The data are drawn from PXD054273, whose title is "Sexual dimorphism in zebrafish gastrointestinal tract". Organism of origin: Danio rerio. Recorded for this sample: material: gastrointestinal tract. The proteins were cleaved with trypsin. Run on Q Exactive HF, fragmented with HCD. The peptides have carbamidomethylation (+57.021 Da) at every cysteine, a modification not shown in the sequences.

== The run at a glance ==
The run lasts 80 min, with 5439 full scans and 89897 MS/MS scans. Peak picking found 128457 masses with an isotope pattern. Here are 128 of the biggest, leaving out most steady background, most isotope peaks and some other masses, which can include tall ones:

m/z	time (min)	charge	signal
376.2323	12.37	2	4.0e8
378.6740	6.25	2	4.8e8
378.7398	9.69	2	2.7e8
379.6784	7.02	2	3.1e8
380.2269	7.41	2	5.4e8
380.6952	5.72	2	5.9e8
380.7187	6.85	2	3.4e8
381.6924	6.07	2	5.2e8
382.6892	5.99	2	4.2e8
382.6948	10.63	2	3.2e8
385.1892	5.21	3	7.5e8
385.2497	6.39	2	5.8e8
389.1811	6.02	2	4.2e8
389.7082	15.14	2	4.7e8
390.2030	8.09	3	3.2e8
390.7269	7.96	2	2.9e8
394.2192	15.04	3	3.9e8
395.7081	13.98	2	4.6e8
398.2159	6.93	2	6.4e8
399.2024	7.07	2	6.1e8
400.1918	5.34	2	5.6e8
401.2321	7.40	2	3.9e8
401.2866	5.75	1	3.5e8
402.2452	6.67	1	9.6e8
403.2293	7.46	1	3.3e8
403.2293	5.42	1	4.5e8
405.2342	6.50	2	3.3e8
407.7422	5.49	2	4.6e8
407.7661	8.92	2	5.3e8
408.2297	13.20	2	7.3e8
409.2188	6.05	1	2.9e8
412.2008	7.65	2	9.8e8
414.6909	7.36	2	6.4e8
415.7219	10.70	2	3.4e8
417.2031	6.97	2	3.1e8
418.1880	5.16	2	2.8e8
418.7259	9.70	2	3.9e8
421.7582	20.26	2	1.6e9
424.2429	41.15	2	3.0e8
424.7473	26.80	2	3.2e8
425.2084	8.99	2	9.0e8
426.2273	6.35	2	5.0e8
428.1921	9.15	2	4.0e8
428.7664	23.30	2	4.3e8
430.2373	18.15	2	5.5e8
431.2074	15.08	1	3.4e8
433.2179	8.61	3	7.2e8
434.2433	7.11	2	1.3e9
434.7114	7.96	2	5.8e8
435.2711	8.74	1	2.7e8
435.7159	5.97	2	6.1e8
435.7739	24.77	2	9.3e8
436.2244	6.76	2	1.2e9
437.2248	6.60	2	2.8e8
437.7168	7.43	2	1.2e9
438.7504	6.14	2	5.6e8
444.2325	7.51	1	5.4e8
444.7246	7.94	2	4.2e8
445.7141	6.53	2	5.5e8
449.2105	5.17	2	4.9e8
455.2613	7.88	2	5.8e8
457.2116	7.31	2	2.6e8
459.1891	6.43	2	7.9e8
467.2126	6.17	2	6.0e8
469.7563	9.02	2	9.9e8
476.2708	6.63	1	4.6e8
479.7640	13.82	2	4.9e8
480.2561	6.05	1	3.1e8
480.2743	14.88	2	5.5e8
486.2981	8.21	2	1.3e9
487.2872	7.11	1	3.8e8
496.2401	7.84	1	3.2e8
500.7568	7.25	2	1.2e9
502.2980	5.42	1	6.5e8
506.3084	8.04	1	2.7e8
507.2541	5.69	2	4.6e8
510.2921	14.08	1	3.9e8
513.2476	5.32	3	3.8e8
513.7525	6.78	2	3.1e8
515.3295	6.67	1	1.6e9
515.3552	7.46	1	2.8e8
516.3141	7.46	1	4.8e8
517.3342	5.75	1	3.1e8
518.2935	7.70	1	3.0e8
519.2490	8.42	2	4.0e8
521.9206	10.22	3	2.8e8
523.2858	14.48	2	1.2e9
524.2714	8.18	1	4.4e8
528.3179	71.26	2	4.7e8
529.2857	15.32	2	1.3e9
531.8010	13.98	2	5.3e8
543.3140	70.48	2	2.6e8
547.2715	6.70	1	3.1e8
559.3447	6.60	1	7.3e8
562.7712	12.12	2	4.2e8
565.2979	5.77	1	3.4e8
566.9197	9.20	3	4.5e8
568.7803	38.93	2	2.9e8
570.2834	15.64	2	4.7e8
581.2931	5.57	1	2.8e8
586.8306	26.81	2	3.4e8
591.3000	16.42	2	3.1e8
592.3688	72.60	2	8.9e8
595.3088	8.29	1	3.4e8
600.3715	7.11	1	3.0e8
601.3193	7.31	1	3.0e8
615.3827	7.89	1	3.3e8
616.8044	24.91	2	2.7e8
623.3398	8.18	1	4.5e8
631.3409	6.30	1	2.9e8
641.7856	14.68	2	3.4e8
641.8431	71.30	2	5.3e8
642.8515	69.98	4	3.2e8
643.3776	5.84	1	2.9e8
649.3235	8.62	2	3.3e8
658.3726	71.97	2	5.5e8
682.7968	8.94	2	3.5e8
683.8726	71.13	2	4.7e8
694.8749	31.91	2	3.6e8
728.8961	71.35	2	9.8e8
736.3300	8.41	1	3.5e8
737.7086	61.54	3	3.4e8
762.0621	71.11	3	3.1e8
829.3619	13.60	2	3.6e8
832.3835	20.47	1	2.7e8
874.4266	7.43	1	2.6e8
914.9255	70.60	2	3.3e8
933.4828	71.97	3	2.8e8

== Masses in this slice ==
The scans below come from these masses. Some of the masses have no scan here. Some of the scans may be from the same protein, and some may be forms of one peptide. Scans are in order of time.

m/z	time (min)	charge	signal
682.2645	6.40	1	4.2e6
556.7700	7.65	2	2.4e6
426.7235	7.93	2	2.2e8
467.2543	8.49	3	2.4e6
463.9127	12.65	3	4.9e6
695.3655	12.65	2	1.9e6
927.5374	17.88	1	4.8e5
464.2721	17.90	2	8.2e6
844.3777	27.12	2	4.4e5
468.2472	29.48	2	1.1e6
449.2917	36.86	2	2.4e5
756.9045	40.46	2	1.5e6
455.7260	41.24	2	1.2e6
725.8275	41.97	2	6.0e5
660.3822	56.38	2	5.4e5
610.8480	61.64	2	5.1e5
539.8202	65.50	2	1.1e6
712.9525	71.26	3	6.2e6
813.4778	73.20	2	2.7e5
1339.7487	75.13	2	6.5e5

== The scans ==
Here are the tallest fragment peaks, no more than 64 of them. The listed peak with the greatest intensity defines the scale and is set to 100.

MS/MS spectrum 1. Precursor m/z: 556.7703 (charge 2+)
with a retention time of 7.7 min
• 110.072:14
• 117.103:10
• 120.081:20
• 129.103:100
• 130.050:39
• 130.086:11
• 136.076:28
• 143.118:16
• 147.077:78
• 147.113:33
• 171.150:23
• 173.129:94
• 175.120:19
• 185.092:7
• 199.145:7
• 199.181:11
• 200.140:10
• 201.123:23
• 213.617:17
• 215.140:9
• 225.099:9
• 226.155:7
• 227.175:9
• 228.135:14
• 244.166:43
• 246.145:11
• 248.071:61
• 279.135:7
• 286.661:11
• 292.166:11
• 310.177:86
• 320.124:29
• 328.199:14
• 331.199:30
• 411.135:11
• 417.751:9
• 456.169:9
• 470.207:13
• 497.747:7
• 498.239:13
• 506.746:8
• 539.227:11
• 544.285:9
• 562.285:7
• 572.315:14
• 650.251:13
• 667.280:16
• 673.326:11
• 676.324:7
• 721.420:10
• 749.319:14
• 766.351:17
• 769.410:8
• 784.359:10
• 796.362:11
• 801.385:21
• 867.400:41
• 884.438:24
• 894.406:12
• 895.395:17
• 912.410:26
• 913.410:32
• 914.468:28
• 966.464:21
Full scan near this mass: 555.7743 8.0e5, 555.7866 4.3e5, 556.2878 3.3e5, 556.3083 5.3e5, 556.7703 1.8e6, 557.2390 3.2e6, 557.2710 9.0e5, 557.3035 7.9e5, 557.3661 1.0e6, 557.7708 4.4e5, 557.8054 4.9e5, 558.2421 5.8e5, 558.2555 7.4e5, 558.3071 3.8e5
First choice: TVQTDHNAVQ [99%]
Annotated peaks: imm. H 110.072 | y1-NH3 130.050 | y1 147.077 | a2 173.129 | b2 201.123 | y2-H2O 228.135 | y2 246.145 | y7-H2O 766.351 | y7 784.359 | b7 796.362 | b8 867.400 | y8-H2O 894.406 | y8-NH3 895.395 | y8 912.410 | b9 966.464

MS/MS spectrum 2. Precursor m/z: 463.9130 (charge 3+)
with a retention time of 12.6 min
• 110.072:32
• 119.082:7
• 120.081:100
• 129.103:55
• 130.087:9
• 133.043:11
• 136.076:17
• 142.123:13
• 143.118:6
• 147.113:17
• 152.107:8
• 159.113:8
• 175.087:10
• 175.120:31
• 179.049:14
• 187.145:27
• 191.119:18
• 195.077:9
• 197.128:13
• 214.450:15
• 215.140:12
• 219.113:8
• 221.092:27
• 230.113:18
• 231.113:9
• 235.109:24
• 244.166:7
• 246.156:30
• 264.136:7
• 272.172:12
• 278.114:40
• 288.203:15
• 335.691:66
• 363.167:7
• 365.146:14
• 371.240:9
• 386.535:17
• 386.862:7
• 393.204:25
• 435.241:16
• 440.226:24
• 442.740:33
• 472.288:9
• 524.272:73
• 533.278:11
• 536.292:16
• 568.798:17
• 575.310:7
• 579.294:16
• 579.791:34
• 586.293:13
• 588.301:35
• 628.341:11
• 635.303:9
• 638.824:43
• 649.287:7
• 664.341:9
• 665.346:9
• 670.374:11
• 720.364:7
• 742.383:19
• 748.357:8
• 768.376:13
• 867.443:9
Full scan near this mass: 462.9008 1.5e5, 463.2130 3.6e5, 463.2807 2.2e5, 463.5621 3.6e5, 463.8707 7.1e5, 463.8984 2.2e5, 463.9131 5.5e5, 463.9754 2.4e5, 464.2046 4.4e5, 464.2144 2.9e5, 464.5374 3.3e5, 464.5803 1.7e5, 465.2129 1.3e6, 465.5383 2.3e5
First choice: LTQYVDGQGRPR [99%]
Annotated peaks: imm. Y 136.076 | y1 175.120 | a2 187.145 | b2-H2O 197.128 | b2 215.140 | y2 272.172 | y6 2+ 335.691 | y7 2+ 393.204 | y8 2+ 442.740 | y9 2+ 524.272 | y10-H2O 2+ 579.294 | y10-NH3 2+ 579.791 | y10 2+ 588.301 | y11 2+ 638.824 | y6 670.374 | b6 720.364 | y7-NH3 768.376 | y8-NH3 867.443

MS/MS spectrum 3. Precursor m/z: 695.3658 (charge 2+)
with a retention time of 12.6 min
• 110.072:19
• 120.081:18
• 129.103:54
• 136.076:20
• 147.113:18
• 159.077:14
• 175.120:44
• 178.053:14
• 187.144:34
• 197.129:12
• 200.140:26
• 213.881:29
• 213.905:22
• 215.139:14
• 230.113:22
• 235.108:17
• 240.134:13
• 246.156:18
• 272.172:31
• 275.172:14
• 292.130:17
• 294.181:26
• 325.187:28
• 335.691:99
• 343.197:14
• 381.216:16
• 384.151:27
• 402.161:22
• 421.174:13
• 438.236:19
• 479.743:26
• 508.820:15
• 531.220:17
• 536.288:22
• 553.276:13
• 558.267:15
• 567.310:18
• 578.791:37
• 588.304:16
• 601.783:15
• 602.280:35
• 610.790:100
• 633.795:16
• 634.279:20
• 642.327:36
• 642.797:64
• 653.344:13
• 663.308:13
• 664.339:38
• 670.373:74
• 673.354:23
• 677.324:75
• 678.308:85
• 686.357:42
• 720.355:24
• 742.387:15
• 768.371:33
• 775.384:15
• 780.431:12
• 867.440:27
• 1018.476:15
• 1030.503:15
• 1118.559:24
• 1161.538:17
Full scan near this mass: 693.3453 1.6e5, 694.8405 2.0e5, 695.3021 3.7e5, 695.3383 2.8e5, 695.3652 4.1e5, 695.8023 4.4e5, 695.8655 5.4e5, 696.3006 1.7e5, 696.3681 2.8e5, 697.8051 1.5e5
The same neutral mass as scan 2, in a different charge state and at about the same time. The peaks in common include scan 2's b2, b6, y1, y2, y6, y6 2+ and y10 2+.
First choice: LTQYVDGQGRPR [90%]
Annotated peaks: imm. Y 136.076 | y1 175.120 | a2 187.144 | b2-H2O 197.129 | b2 215.139 | y2 272.172 | b3-H2O 325.187 | y6 2+ 335.691 | b3 343.197 | y10 2+ 588.304 | y6-NH3 653.344 | y6 670.373 | precursor-H2O 2+ 686.357 | b6 720.355 | y7-NH3 768.371 | y8-NH3 867.440 | y9-NH3 1030.503 | b10 1118.559

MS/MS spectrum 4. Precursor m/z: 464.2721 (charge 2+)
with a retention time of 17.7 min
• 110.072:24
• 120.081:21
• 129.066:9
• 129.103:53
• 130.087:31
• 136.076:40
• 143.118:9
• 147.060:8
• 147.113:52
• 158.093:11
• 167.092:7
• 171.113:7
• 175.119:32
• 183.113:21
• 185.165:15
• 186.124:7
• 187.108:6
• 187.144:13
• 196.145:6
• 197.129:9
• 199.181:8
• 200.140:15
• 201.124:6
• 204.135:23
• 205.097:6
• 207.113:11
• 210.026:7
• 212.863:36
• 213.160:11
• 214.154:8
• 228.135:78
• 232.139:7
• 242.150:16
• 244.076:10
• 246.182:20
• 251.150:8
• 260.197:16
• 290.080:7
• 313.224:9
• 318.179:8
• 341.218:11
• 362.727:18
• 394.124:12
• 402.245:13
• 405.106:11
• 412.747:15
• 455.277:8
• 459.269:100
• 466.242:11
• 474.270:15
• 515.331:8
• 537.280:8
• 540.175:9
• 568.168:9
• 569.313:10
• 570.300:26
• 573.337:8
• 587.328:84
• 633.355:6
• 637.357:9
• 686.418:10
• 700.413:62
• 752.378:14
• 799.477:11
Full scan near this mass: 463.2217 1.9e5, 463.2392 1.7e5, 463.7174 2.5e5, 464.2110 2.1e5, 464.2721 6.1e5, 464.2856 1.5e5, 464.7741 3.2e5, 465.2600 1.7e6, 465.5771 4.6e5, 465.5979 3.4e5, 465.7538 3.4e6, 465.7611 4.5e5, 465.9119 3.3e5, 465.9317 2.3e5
First choice: GAVLQGGLGR [98%]
Annotated peaks: b2 129.066 | y1-NH3 158.093 | y1 175.119 | a3 200.140 | b3 228.135 | y2 232.139 | a4 313.224 | b4 341.218 | y4 402.245 | y5 459.269 | y6-NH3 570.300 | y6 587.328 | y7 700.413 | y8 799.477

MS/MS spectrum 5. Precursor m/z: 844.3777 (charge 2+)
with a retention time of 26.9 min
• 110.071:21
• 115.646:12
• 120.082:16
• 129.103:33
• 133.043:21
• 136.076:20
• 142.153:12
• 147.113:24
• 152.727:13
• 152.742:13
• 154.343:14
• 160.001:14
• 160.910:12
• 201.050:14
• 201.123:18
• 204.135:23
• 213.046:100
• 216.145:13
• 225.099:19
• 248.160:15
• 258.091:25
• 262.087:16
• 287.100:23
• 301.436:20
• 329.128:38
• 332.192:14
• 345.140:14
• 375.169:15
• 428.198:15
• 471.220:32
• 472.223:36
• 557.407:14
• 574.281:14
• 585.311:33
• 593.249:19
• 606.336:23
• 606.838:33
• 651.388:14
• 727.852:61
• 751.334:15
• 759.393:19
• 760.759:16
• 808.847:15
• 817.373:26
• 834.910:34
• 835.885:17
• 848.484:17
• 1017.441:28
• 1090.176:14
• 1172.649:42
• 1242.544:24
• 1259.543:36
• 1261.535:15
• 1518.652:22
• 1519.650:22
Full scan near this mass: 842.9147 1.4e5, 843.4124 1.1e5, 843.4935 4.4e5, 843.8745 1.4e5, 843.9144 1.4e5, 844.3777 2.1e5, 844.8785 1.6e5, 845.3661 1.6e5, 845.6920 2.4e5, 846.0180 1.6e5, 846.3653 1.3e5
First choice: APCVNQAEAGDYYTK selected as M+1 [99%]
Annotated peaks: y1-H2O 129.103 | imm. C(cam) 133.043 | imm. Y 136.076 | y1 147.113 | y2 248.160 | b3 329.128 | b4 428.198 | y4 574.281 | y7 817.373 | y9 1017.441 | y11-NH3 1242.544 | y11 1259.543 | y13 1518.652 | y13 isotope 1519.650

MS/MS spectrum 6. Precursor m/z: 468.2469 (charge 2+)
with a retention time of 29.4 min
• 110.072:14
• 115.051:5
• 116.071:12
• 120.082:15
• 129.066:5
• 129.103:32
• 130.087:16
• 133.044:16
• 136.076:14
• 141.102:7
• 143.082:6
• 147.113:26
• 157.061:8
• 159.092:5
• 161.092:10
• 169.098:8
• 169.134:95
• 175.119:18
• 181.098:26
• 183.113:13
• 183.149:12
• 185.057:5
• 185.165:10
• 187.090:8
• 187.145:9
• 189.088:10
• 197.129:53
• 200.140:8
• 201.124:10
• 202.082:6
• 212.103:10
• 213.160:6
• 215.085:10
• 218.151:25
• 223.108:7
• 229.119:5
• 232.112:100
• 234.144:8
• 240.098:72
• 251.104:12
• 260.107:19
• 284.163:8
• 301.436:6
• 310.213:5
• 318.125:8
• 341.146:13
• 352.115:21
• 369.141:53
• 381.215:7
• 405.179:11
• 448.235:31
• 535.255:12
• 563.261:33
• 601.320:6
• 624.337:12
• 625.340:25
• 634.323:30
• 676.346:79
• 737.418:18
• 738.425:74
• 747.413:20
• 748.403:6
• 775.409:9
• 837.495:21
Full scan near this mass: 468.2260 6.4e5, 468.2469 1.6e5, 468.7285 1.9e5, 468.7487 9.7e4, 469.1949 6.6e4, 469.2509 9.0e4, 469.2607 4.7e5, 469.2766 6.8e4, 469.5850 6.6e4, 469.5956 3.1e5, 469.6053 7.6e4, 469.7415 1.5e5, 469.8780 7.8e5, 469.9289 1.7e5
First choice: STIVDCLK [90%]
Annotated peaks: y1-H2O 129.103 | y1-NH3 130.087 | imm. C(cam) 133.044 | y1 147.113 | a2 161.092 | b2 189.088 | b3-H2O 284.163 | y4 535.255 | y5 634.323 | y6 747.413

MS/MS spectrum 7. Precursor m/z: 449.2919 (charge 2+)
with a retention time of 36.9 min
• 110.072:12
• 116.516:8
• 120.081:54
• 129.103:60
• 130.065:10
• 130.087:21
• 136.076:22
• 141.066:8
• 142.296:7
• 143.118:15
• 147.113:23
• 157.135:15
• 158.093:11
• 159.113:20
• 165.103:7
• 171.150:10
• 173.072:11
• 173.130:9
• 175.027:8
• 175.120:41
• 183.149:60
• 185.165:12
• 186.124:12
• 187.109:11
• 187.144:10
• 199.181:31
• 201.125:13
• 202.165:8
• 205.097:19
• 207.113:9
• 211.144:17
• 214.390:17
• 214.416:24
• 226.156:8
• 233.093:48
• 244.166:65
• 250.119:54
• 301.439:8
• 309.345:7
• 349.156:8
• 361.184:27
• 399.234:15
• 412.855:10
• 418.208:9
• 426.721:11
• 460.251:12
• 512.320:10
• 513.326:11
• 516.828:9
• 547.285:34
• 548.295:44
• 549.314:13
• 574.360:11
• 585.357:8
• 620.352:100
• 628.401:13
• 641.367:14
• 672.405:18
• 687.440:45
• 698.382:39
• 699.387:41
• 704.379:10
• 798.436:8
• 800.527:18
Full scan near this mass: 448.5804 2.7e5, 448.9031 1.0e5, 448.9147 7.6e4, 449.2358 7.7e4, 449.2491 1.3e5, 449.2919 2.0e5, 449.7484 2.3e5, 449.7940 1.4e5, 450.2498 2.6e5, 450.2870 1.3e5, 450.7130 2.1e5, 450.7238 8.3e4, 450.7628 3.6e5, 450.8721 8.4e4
First choice: unidentified

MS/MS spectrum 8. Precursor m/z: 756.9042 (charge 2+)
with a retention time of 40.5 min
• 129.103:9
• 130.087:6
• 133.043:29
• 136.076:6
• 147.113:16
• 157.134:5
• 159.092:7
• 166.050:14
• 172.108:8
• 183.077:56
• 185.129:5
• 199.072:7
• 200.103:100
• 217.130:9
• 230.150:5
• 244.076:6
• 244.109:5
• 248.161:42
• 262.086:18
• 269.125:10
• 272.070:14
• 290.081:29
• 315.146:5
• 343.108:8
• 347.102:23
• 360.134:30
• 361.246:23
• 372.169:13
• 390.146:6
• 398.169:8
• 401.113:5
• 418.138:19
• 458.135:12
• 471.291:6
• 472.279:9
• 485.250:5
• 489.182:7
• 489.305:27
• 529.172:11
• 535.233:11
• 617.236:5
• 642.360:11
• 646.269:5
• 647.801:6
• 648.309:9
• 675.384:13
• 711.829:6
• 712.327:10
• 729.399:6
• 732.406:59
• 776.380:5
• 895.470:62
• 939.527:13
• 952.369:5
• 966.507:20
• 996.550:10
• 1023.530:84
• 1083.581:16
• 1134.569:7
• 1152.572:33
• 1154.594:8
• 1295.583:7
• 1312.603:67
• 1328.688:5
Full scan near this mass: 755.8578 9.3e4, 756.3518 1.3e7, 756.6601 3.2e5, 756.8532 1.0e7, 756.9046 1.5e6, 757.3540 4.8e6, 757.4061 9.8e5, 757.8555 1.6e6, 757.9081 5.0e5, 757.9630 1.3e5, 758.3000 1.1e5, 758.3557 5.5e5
First choice: AISSASGPLSPGEALR [90%]
Annotated peaks: a2 157.134 | b2 185.129 | y6 642.360 | y7 729.399 | y9 939.527 | y10 996.550 | y11 1083.581 | y14 1328.688
Further peaks fit a co-eluting peptide: AQCEGAYGWQITK [z=2] - y1 147.113 | b2 200.103 | y2 248.161 | b3 360.134 | y3 361.246 | y4 489.305 | b6 617.236 | y5 675.384 | y6 732.406 | y7 895.470 | y8 966.507 | y9 1023.530 | y10 1152.572 | y11 1312.603

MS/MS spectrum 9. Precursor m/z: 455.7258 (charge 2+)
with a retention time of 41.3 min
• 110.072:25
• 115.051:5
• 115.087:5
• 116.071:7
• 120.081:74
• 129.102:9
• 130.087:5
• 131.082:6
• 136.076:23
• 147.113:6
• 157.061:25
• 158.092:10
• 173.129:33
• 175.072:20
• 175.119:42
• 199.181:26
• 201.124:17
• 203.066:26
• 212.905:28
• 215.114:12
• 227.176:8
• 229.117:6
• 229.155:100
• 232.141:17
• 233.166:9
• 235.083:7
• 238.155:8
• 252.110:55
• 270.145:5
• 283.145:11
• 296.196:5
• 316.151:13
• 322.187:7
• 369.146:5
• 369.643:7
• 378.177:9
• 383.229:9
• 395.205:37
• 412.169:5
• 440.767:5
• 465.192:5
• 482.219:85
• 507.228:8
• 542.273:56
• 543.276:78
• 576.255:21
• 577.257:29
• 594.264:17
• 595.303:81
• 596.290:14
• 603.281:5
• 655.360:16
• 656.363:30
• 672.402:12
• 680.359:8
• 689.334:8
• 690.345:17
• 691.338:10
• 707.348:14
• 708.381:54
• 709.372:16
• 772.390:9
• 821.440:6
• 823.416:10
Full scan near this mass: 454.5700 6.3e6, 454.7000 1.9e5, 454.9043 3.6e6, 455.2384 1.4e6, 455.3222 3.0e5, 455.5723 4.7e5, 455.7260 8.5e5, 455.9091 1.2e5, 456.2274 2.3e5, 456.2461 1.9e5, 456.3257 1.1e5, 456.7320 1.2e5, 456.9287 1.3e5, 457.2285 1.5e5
First choice: SDLICFR [99%]
Annotated peaks: imm. F 120.081 | y1-NH3 158.092 | a2 175.072 | y1 175.119 | b2 203.066 | b3 316.151 | y2 322.187 | y3-NH3 465.192 | y3 482.219 | y4 595.303 | y5 708.381 | y6 823.416
Further peaks fit a co-eluting peptide: HNPTGSLLFYGR [z=3] - y2 232.141 | b2 252.110 | y3 395.205 | y4 542.273 | b6 594.264 | y5 655.360 | b7 707.348

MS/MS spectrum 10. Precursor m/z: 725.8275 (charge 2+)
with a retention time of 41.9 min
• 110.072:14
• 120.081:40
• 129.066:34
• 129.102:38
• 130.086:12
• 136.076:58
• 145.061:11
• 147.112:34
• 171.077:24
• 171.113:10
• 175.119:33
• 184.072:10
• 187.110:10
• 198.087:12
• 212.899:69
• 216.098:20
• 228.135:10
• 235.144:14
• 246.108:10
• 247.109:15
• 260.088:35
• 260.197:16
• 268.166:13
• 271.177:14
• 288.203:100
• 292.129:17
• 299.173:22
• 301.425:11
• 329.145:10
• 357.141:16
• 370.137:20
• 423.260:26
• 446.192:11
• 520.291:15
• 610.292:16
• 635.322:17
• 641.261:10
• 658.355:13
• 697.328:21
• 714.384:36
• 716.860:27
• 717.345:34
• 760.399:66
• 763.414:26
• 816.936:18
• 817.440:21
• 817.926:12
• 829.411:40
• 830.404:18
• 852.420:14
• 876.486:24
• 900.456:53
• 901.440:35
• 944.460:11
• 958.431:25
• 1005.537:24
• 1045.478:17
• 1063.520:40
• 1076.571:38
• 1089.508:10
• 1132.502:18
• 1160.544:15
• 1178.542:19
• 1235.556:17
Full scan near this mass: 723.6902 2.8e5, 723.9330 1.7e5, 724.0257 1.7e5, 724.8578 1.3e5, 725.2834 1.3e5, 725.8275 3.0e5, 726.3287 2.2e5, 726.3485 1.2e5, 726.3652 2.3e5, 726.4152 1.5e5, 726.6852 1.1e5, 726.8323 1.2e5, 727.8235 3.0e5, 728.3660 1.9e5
First choice: GASGDYADYQYLK [99%]
Annotated peaks: b2 129.066 | y1-H2O 129.102 | y1-NH3 130.086 | imm. Y 136.076 | y1 147.112 | b3-H2O 198.087 | b3 216.098 | internal-SGD 260.088 | y2 260.197 | b5-H2O 370.137 | y3 423.260 | y12 2+ 697.328 | y5 714.384 | y6 829.411 | y7 900.456 | y8 1063.520 | y9-H2O 1160.544 | y9 1178.542 | y10 1235.556

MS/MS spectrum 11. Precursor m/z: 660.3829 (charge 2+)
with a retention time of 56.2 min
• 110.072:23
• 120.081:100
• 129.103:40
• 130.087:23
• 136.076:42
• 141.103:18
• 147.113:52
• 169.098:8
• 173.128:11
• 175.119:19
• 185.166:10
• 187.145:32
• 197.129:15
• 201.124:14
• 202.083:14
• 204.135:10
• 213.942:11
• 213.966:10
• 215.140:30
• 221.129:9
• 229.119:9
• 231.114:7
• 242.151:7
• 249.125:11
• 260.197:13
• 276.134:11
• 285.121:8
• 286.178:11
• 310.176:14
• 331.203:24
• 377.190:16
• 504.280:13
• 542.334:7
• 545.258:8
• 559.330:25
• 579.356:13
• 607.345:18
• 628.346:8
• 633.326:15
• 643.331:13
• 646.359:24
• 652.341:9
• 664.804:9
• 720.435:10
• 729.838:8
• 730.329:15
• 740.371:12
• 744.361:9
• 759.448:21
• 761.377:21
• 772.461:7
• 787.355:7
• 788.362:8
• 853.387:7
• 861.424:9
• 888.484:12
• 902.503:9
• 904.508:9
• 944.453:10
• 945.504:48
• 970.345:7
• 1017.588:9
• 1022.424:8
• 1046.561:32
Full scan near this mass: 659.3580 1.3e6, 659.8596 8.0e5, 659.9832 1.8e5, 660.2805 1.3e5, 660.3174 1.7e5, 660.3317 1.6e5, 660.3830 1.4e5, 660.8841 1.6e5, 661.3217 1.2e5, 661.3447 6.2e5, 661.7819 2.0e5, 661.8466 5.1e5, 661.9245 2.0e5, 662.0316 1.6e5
First choice: TLAYVLTGAVPSK [90%]
Annotated peaks: y1-H2O 129.103 | y1-NH3 130.087 | imm. Y 136.076 | y1 147.113 | a2 187.145 | b2-H2O 197.129 | b2 215.140 | b3 286.178 | y3 331.203 | y8 772.461
Further peaks fit a co-eluting peptide: GAFTGEISPAMIK [z=2] - y2 260.197 | b3 276.134 | y5 559.330 | y6 646.359 | y7 759.448 | y8 888.484 | y10 1046.561

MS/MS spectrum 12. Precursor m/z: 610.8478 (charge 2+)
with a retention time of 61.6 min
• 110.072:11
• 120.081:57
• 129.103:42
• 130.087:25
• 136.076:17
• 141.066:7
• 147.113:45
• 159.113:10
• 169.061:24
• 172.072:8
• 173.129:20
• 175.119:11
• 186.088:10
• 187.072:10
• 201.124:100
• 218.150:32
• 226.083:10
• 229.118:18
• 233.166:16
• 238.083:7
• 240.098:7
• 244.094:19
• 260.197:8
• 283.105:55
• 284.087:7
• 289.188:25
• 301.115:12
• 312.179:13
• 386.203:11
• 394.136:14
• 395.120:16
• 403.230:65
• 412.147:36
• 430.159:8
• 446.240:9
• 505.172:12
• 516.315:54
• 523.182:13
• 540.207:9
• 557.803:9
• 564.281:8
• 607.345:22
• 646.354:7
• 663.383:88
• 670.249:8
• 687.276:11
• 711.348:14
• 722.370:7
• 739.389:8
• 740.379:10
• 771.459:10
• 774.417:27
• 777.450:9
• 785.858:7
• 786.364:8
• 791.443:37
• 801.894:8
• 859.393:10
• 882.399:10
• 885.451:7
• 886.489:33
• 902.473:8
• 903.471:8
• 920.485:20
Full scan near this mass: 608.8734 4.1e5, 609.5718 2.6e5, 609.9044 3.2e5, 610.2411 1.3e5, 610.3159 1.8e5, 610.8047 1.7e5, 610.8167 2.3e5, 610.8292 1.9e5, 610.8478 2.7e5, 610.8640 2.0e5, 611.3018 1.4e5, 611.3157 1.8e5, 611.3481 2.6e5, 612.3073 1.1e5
First choice: SLDKLEQFLK [55%]
Annotated peaks: imm. F 120.081 | y1-H2O 129.103 | y1-NH3 130.087 | y1 147.113 | a2 173.129 | b2 201.124 | y2 260.197 | y5-H2O 646.354 | y6 777.450

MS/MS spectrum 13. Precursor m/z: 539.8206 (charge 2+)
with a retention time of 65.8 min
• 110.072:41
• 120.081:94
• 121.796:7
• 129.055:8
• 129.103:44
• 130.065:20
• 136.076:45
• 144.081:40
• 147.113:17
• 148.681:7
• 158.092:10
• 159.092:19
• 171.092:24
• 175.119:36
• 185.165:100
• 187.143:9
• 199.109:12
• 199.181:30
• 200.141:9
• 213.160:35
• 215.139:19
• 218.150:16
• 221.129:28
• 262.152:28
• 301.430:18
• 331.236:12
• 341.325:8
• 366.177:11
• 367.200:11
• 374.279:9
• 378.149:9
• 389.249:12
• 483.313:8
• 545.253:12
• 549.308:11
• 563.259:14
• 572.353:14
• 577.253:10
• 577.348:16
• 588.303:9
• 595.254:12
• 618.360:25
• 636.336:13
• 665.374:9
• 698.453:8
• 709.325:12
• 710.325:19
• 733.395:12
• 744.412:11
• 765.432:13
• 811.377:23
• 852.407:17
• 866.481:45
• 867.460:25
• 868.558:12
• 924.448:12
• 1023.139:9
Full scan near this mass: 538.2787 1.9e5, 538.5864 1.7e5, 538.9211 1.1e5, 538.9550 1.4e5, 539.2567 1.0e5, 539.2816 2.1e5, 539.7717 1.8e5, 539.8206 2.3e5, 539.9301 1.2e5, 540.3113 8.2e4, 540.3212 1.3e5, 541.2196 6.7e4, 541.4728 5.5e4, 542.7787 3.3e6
First choice: VLTFGMVIAK [99%]
Annotated peaks: imm. F 120.081 | y1-H2O 129.103 | y1 147.113 | a2 185.165 | y2-H2O 200.141 | b2 213.160 | y2 218.150 | y3 331.236 | y6 618.360 | y7 765.432 | y8 866.481

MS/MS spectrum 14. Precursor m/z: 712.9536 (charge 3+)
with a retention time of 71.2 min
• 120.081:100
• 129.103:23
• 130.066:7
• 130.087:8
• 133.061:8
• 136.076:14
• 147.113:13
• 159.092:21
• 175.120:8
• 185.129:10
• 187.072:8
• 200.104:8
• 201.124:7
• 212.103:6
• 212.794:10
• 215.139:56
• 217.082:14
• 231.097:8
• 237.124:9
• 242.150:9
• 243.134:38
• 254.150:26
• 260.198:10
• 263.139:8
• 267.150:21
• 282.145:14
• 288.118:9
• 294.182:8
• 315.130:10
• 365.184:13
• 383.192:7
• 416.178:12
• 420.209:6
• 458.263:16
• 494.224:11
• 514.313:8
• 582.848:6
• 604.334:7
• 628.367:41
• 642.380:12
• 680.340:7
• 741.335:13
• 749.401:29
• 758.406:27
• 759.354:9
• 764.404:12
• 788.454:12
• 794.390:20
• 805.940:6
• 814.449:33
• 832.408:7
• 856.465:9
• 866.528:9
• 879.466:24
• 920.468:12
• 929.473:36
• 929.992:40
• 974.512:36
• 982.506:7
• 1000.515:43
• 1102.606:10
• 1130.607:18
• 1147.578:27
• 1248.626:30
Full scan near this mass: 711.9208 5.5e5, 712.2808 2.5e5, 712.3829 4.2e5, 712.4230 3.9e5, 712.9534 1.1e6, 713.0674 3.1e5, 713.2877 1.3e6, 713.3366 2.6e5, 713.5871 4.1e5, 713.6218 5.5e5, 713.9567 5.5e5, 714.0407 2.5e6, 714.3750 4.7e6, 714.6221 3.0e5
First choice: none found

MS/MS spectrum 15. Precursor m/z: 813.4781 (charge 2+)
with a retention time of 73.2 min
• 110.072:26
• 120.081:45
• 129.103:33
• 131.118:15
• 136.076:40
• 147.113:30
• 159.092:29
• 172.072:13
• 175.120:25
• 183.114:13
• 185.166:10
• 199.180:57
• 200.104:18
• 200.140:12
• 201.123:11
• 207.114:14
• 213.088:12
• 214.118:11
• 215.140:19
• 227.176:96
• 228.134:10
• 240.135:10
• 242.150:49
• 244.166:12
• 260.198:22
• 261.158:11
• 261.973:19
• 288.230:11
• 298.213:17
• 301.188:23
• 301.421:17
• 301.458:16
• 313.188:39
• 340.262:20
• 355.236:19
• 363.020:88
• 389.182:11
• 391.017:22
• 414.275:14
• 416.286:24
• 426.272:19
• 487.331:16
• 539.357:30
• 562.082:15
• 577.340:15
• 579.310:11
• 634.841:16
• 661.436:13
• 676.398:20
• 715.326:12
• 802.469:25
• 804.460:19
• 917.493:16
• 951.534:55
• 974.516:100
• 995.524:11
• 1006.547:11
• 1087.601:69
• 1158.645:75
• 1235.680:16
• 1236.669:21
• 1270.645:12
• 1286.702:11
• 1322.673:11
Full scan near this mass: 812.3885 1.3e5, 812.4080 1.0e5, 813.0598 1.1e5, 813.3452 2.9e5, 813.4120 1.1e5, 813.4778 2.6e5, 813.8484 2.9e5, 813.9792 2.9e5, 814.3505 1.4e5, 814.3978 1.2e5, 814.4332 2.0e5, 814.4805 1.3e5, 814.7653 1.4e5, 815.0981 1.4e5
First choice: LLLQALGDSDLAGVLK [99%]
Annotated peaks: y1-H2O 129.103 | y1 147.113 | a2 199.180 | b2 227.176 | internal-AGV 228.134 | internal-ALG 242.150 | y2 260.198 | internal-LQA 313.188 | b3 340.262 | internal-LLQ 355.236 | y4 416.286 | internal-LLQA 426.272 | y5 487.331 | b5 539.357 | y13-H2O 2+ 634.841 | y8 802.469 | y9 917.493 | y10 974.516 | y11 1087.601 | y12 1158.645 | y13 1286.702

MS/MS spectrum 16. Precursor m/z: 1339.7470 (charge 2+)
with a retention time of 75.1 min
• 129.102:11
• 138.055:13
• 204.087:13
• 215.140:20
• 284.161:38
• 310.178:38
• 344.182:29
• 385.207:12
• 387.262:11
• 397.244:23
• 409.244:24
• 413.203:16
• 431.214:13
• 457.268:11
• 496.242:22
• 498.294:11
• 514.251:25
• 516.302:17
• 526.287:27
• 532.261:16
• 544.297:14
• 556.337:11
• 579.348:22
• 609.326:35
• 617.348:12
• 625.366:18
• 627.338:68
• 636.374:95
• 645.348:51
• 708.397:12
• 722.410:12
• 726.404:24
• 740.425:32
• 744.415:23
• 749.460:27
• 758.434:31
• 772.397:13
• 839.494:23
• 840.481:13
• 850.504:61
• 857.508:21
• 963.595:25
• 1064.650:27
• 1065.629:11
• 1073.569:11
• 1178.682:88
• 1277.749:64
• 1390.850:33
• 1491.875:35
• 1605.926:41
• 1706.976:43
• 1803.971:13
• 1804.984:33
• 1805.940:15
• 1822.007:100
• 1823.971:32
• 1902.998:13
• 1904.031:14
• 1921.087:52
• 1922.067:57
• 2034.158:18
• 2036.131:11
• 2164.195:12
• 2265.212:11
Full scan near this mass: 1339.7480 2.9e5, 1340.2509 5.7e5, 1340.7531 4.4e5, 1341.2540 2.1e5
First choice: ITSITELVDTNTLVNTLTLGGLVYK [75%]
Annotated peaks: y1-H2O 129.102 | b2 215.140 | b3-H2O 284.161 | y2 310.178 | internal-ITE 344.182 | b4-H2O 397.244 | y3 409.244 | internal-SITE 431.214 | internal-ITEL 457.268 | b5-H2O 498.294 | b5 516.302 | y5 579.348 | b6-H2O 627.338 | y6 636.374 | b6 645.348 | b7-H2O 740.425 | y7 749.460 | b7 758.434 | b8-H2O 839.494 | y8 850.504 | b8 857.508 | y9 963.595 | y10 1064.650 | b10 1073.569 | y11 1178.682 | y12 1277.749 | y13 1390.850 | y14 1491.875 | y15 1605.926 | y16 1706.976 | y17-H2O 1803.971 | y17-NH3 1804.984 | y17 1822.007 | y18-NH3 1904.031 | y18 1921.087 | y19 2034.158

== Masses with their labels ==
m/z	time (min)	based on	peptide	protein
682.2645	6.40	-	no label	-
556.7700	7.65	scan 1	TVQTDHNAVQ	ap1g1
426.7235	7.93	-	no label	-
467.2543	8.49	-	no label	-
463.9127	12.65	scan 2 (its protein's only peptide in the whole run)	LTQYVDGQGRPR	camk2b1 (rests on one peptide)
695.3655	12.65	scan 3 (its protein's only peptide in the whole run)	LTQYVDGQGRPR	camk2b1 (rests on one peptide)
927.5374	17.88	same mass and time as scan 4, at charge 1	GAVLQGGLGR	slc5a8
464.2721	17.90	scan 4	GAVLQGGLGR	slc5a8
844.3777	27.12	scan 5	APCVNQAEAGDYYTK selected as M+1	si:ch211-133n4.9
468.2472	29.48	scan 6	STIVDCLK	ap1g1
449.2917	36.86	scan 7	no label	-
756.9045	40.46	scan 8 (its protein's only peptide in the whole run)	AISSASGPLSPGEALR	zfr2 (rests on one peptide)
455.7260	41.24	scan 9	SDLICFR	slc5a8
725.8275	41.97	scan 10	GASGDYADYQYLK	psmb4
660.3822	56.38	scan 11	TLAYVLTGAVPSK	si:ch211-133n4.9
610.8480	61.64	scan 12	SLDKLEQFLK (uncertain)	si:ch211-133n4.9, if the peptide is right
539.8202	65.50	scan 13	VLTFGMVIAK	chpt1
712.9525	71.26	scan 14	no label	-
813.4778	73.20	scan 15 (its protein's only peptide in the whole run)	LLLQALGDSDLAGVLK	scfd2 (rests on one peptide)
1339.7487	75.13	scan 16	ITSITELVDTNTLVNTLTLGGLVYK (uncertain)	-

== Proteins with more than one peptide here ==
- Scans 1 and 6: 2 peptides of AP-1 complex subunit gamma (ap1g1, A0AB32TXY2). These scans cover residues 335-344 and 348-355 of its 819 residues.
- Scans 4 and 9: 2 peptides of Sodium-coupled monocarboxylate transporter 1 (slc5a8, Q3ZMH1). These scans cover residues 208-217 and 558-564 of its 610 residues.
- Scans 5 and 11: 2 peptides of Endonuclease domain-containing 1 protein (si:ch211-133n4.9, B0R0N8). These scans cover residues 121-135 and 202-214 of its 299 residues. Scan 12 may belong here too.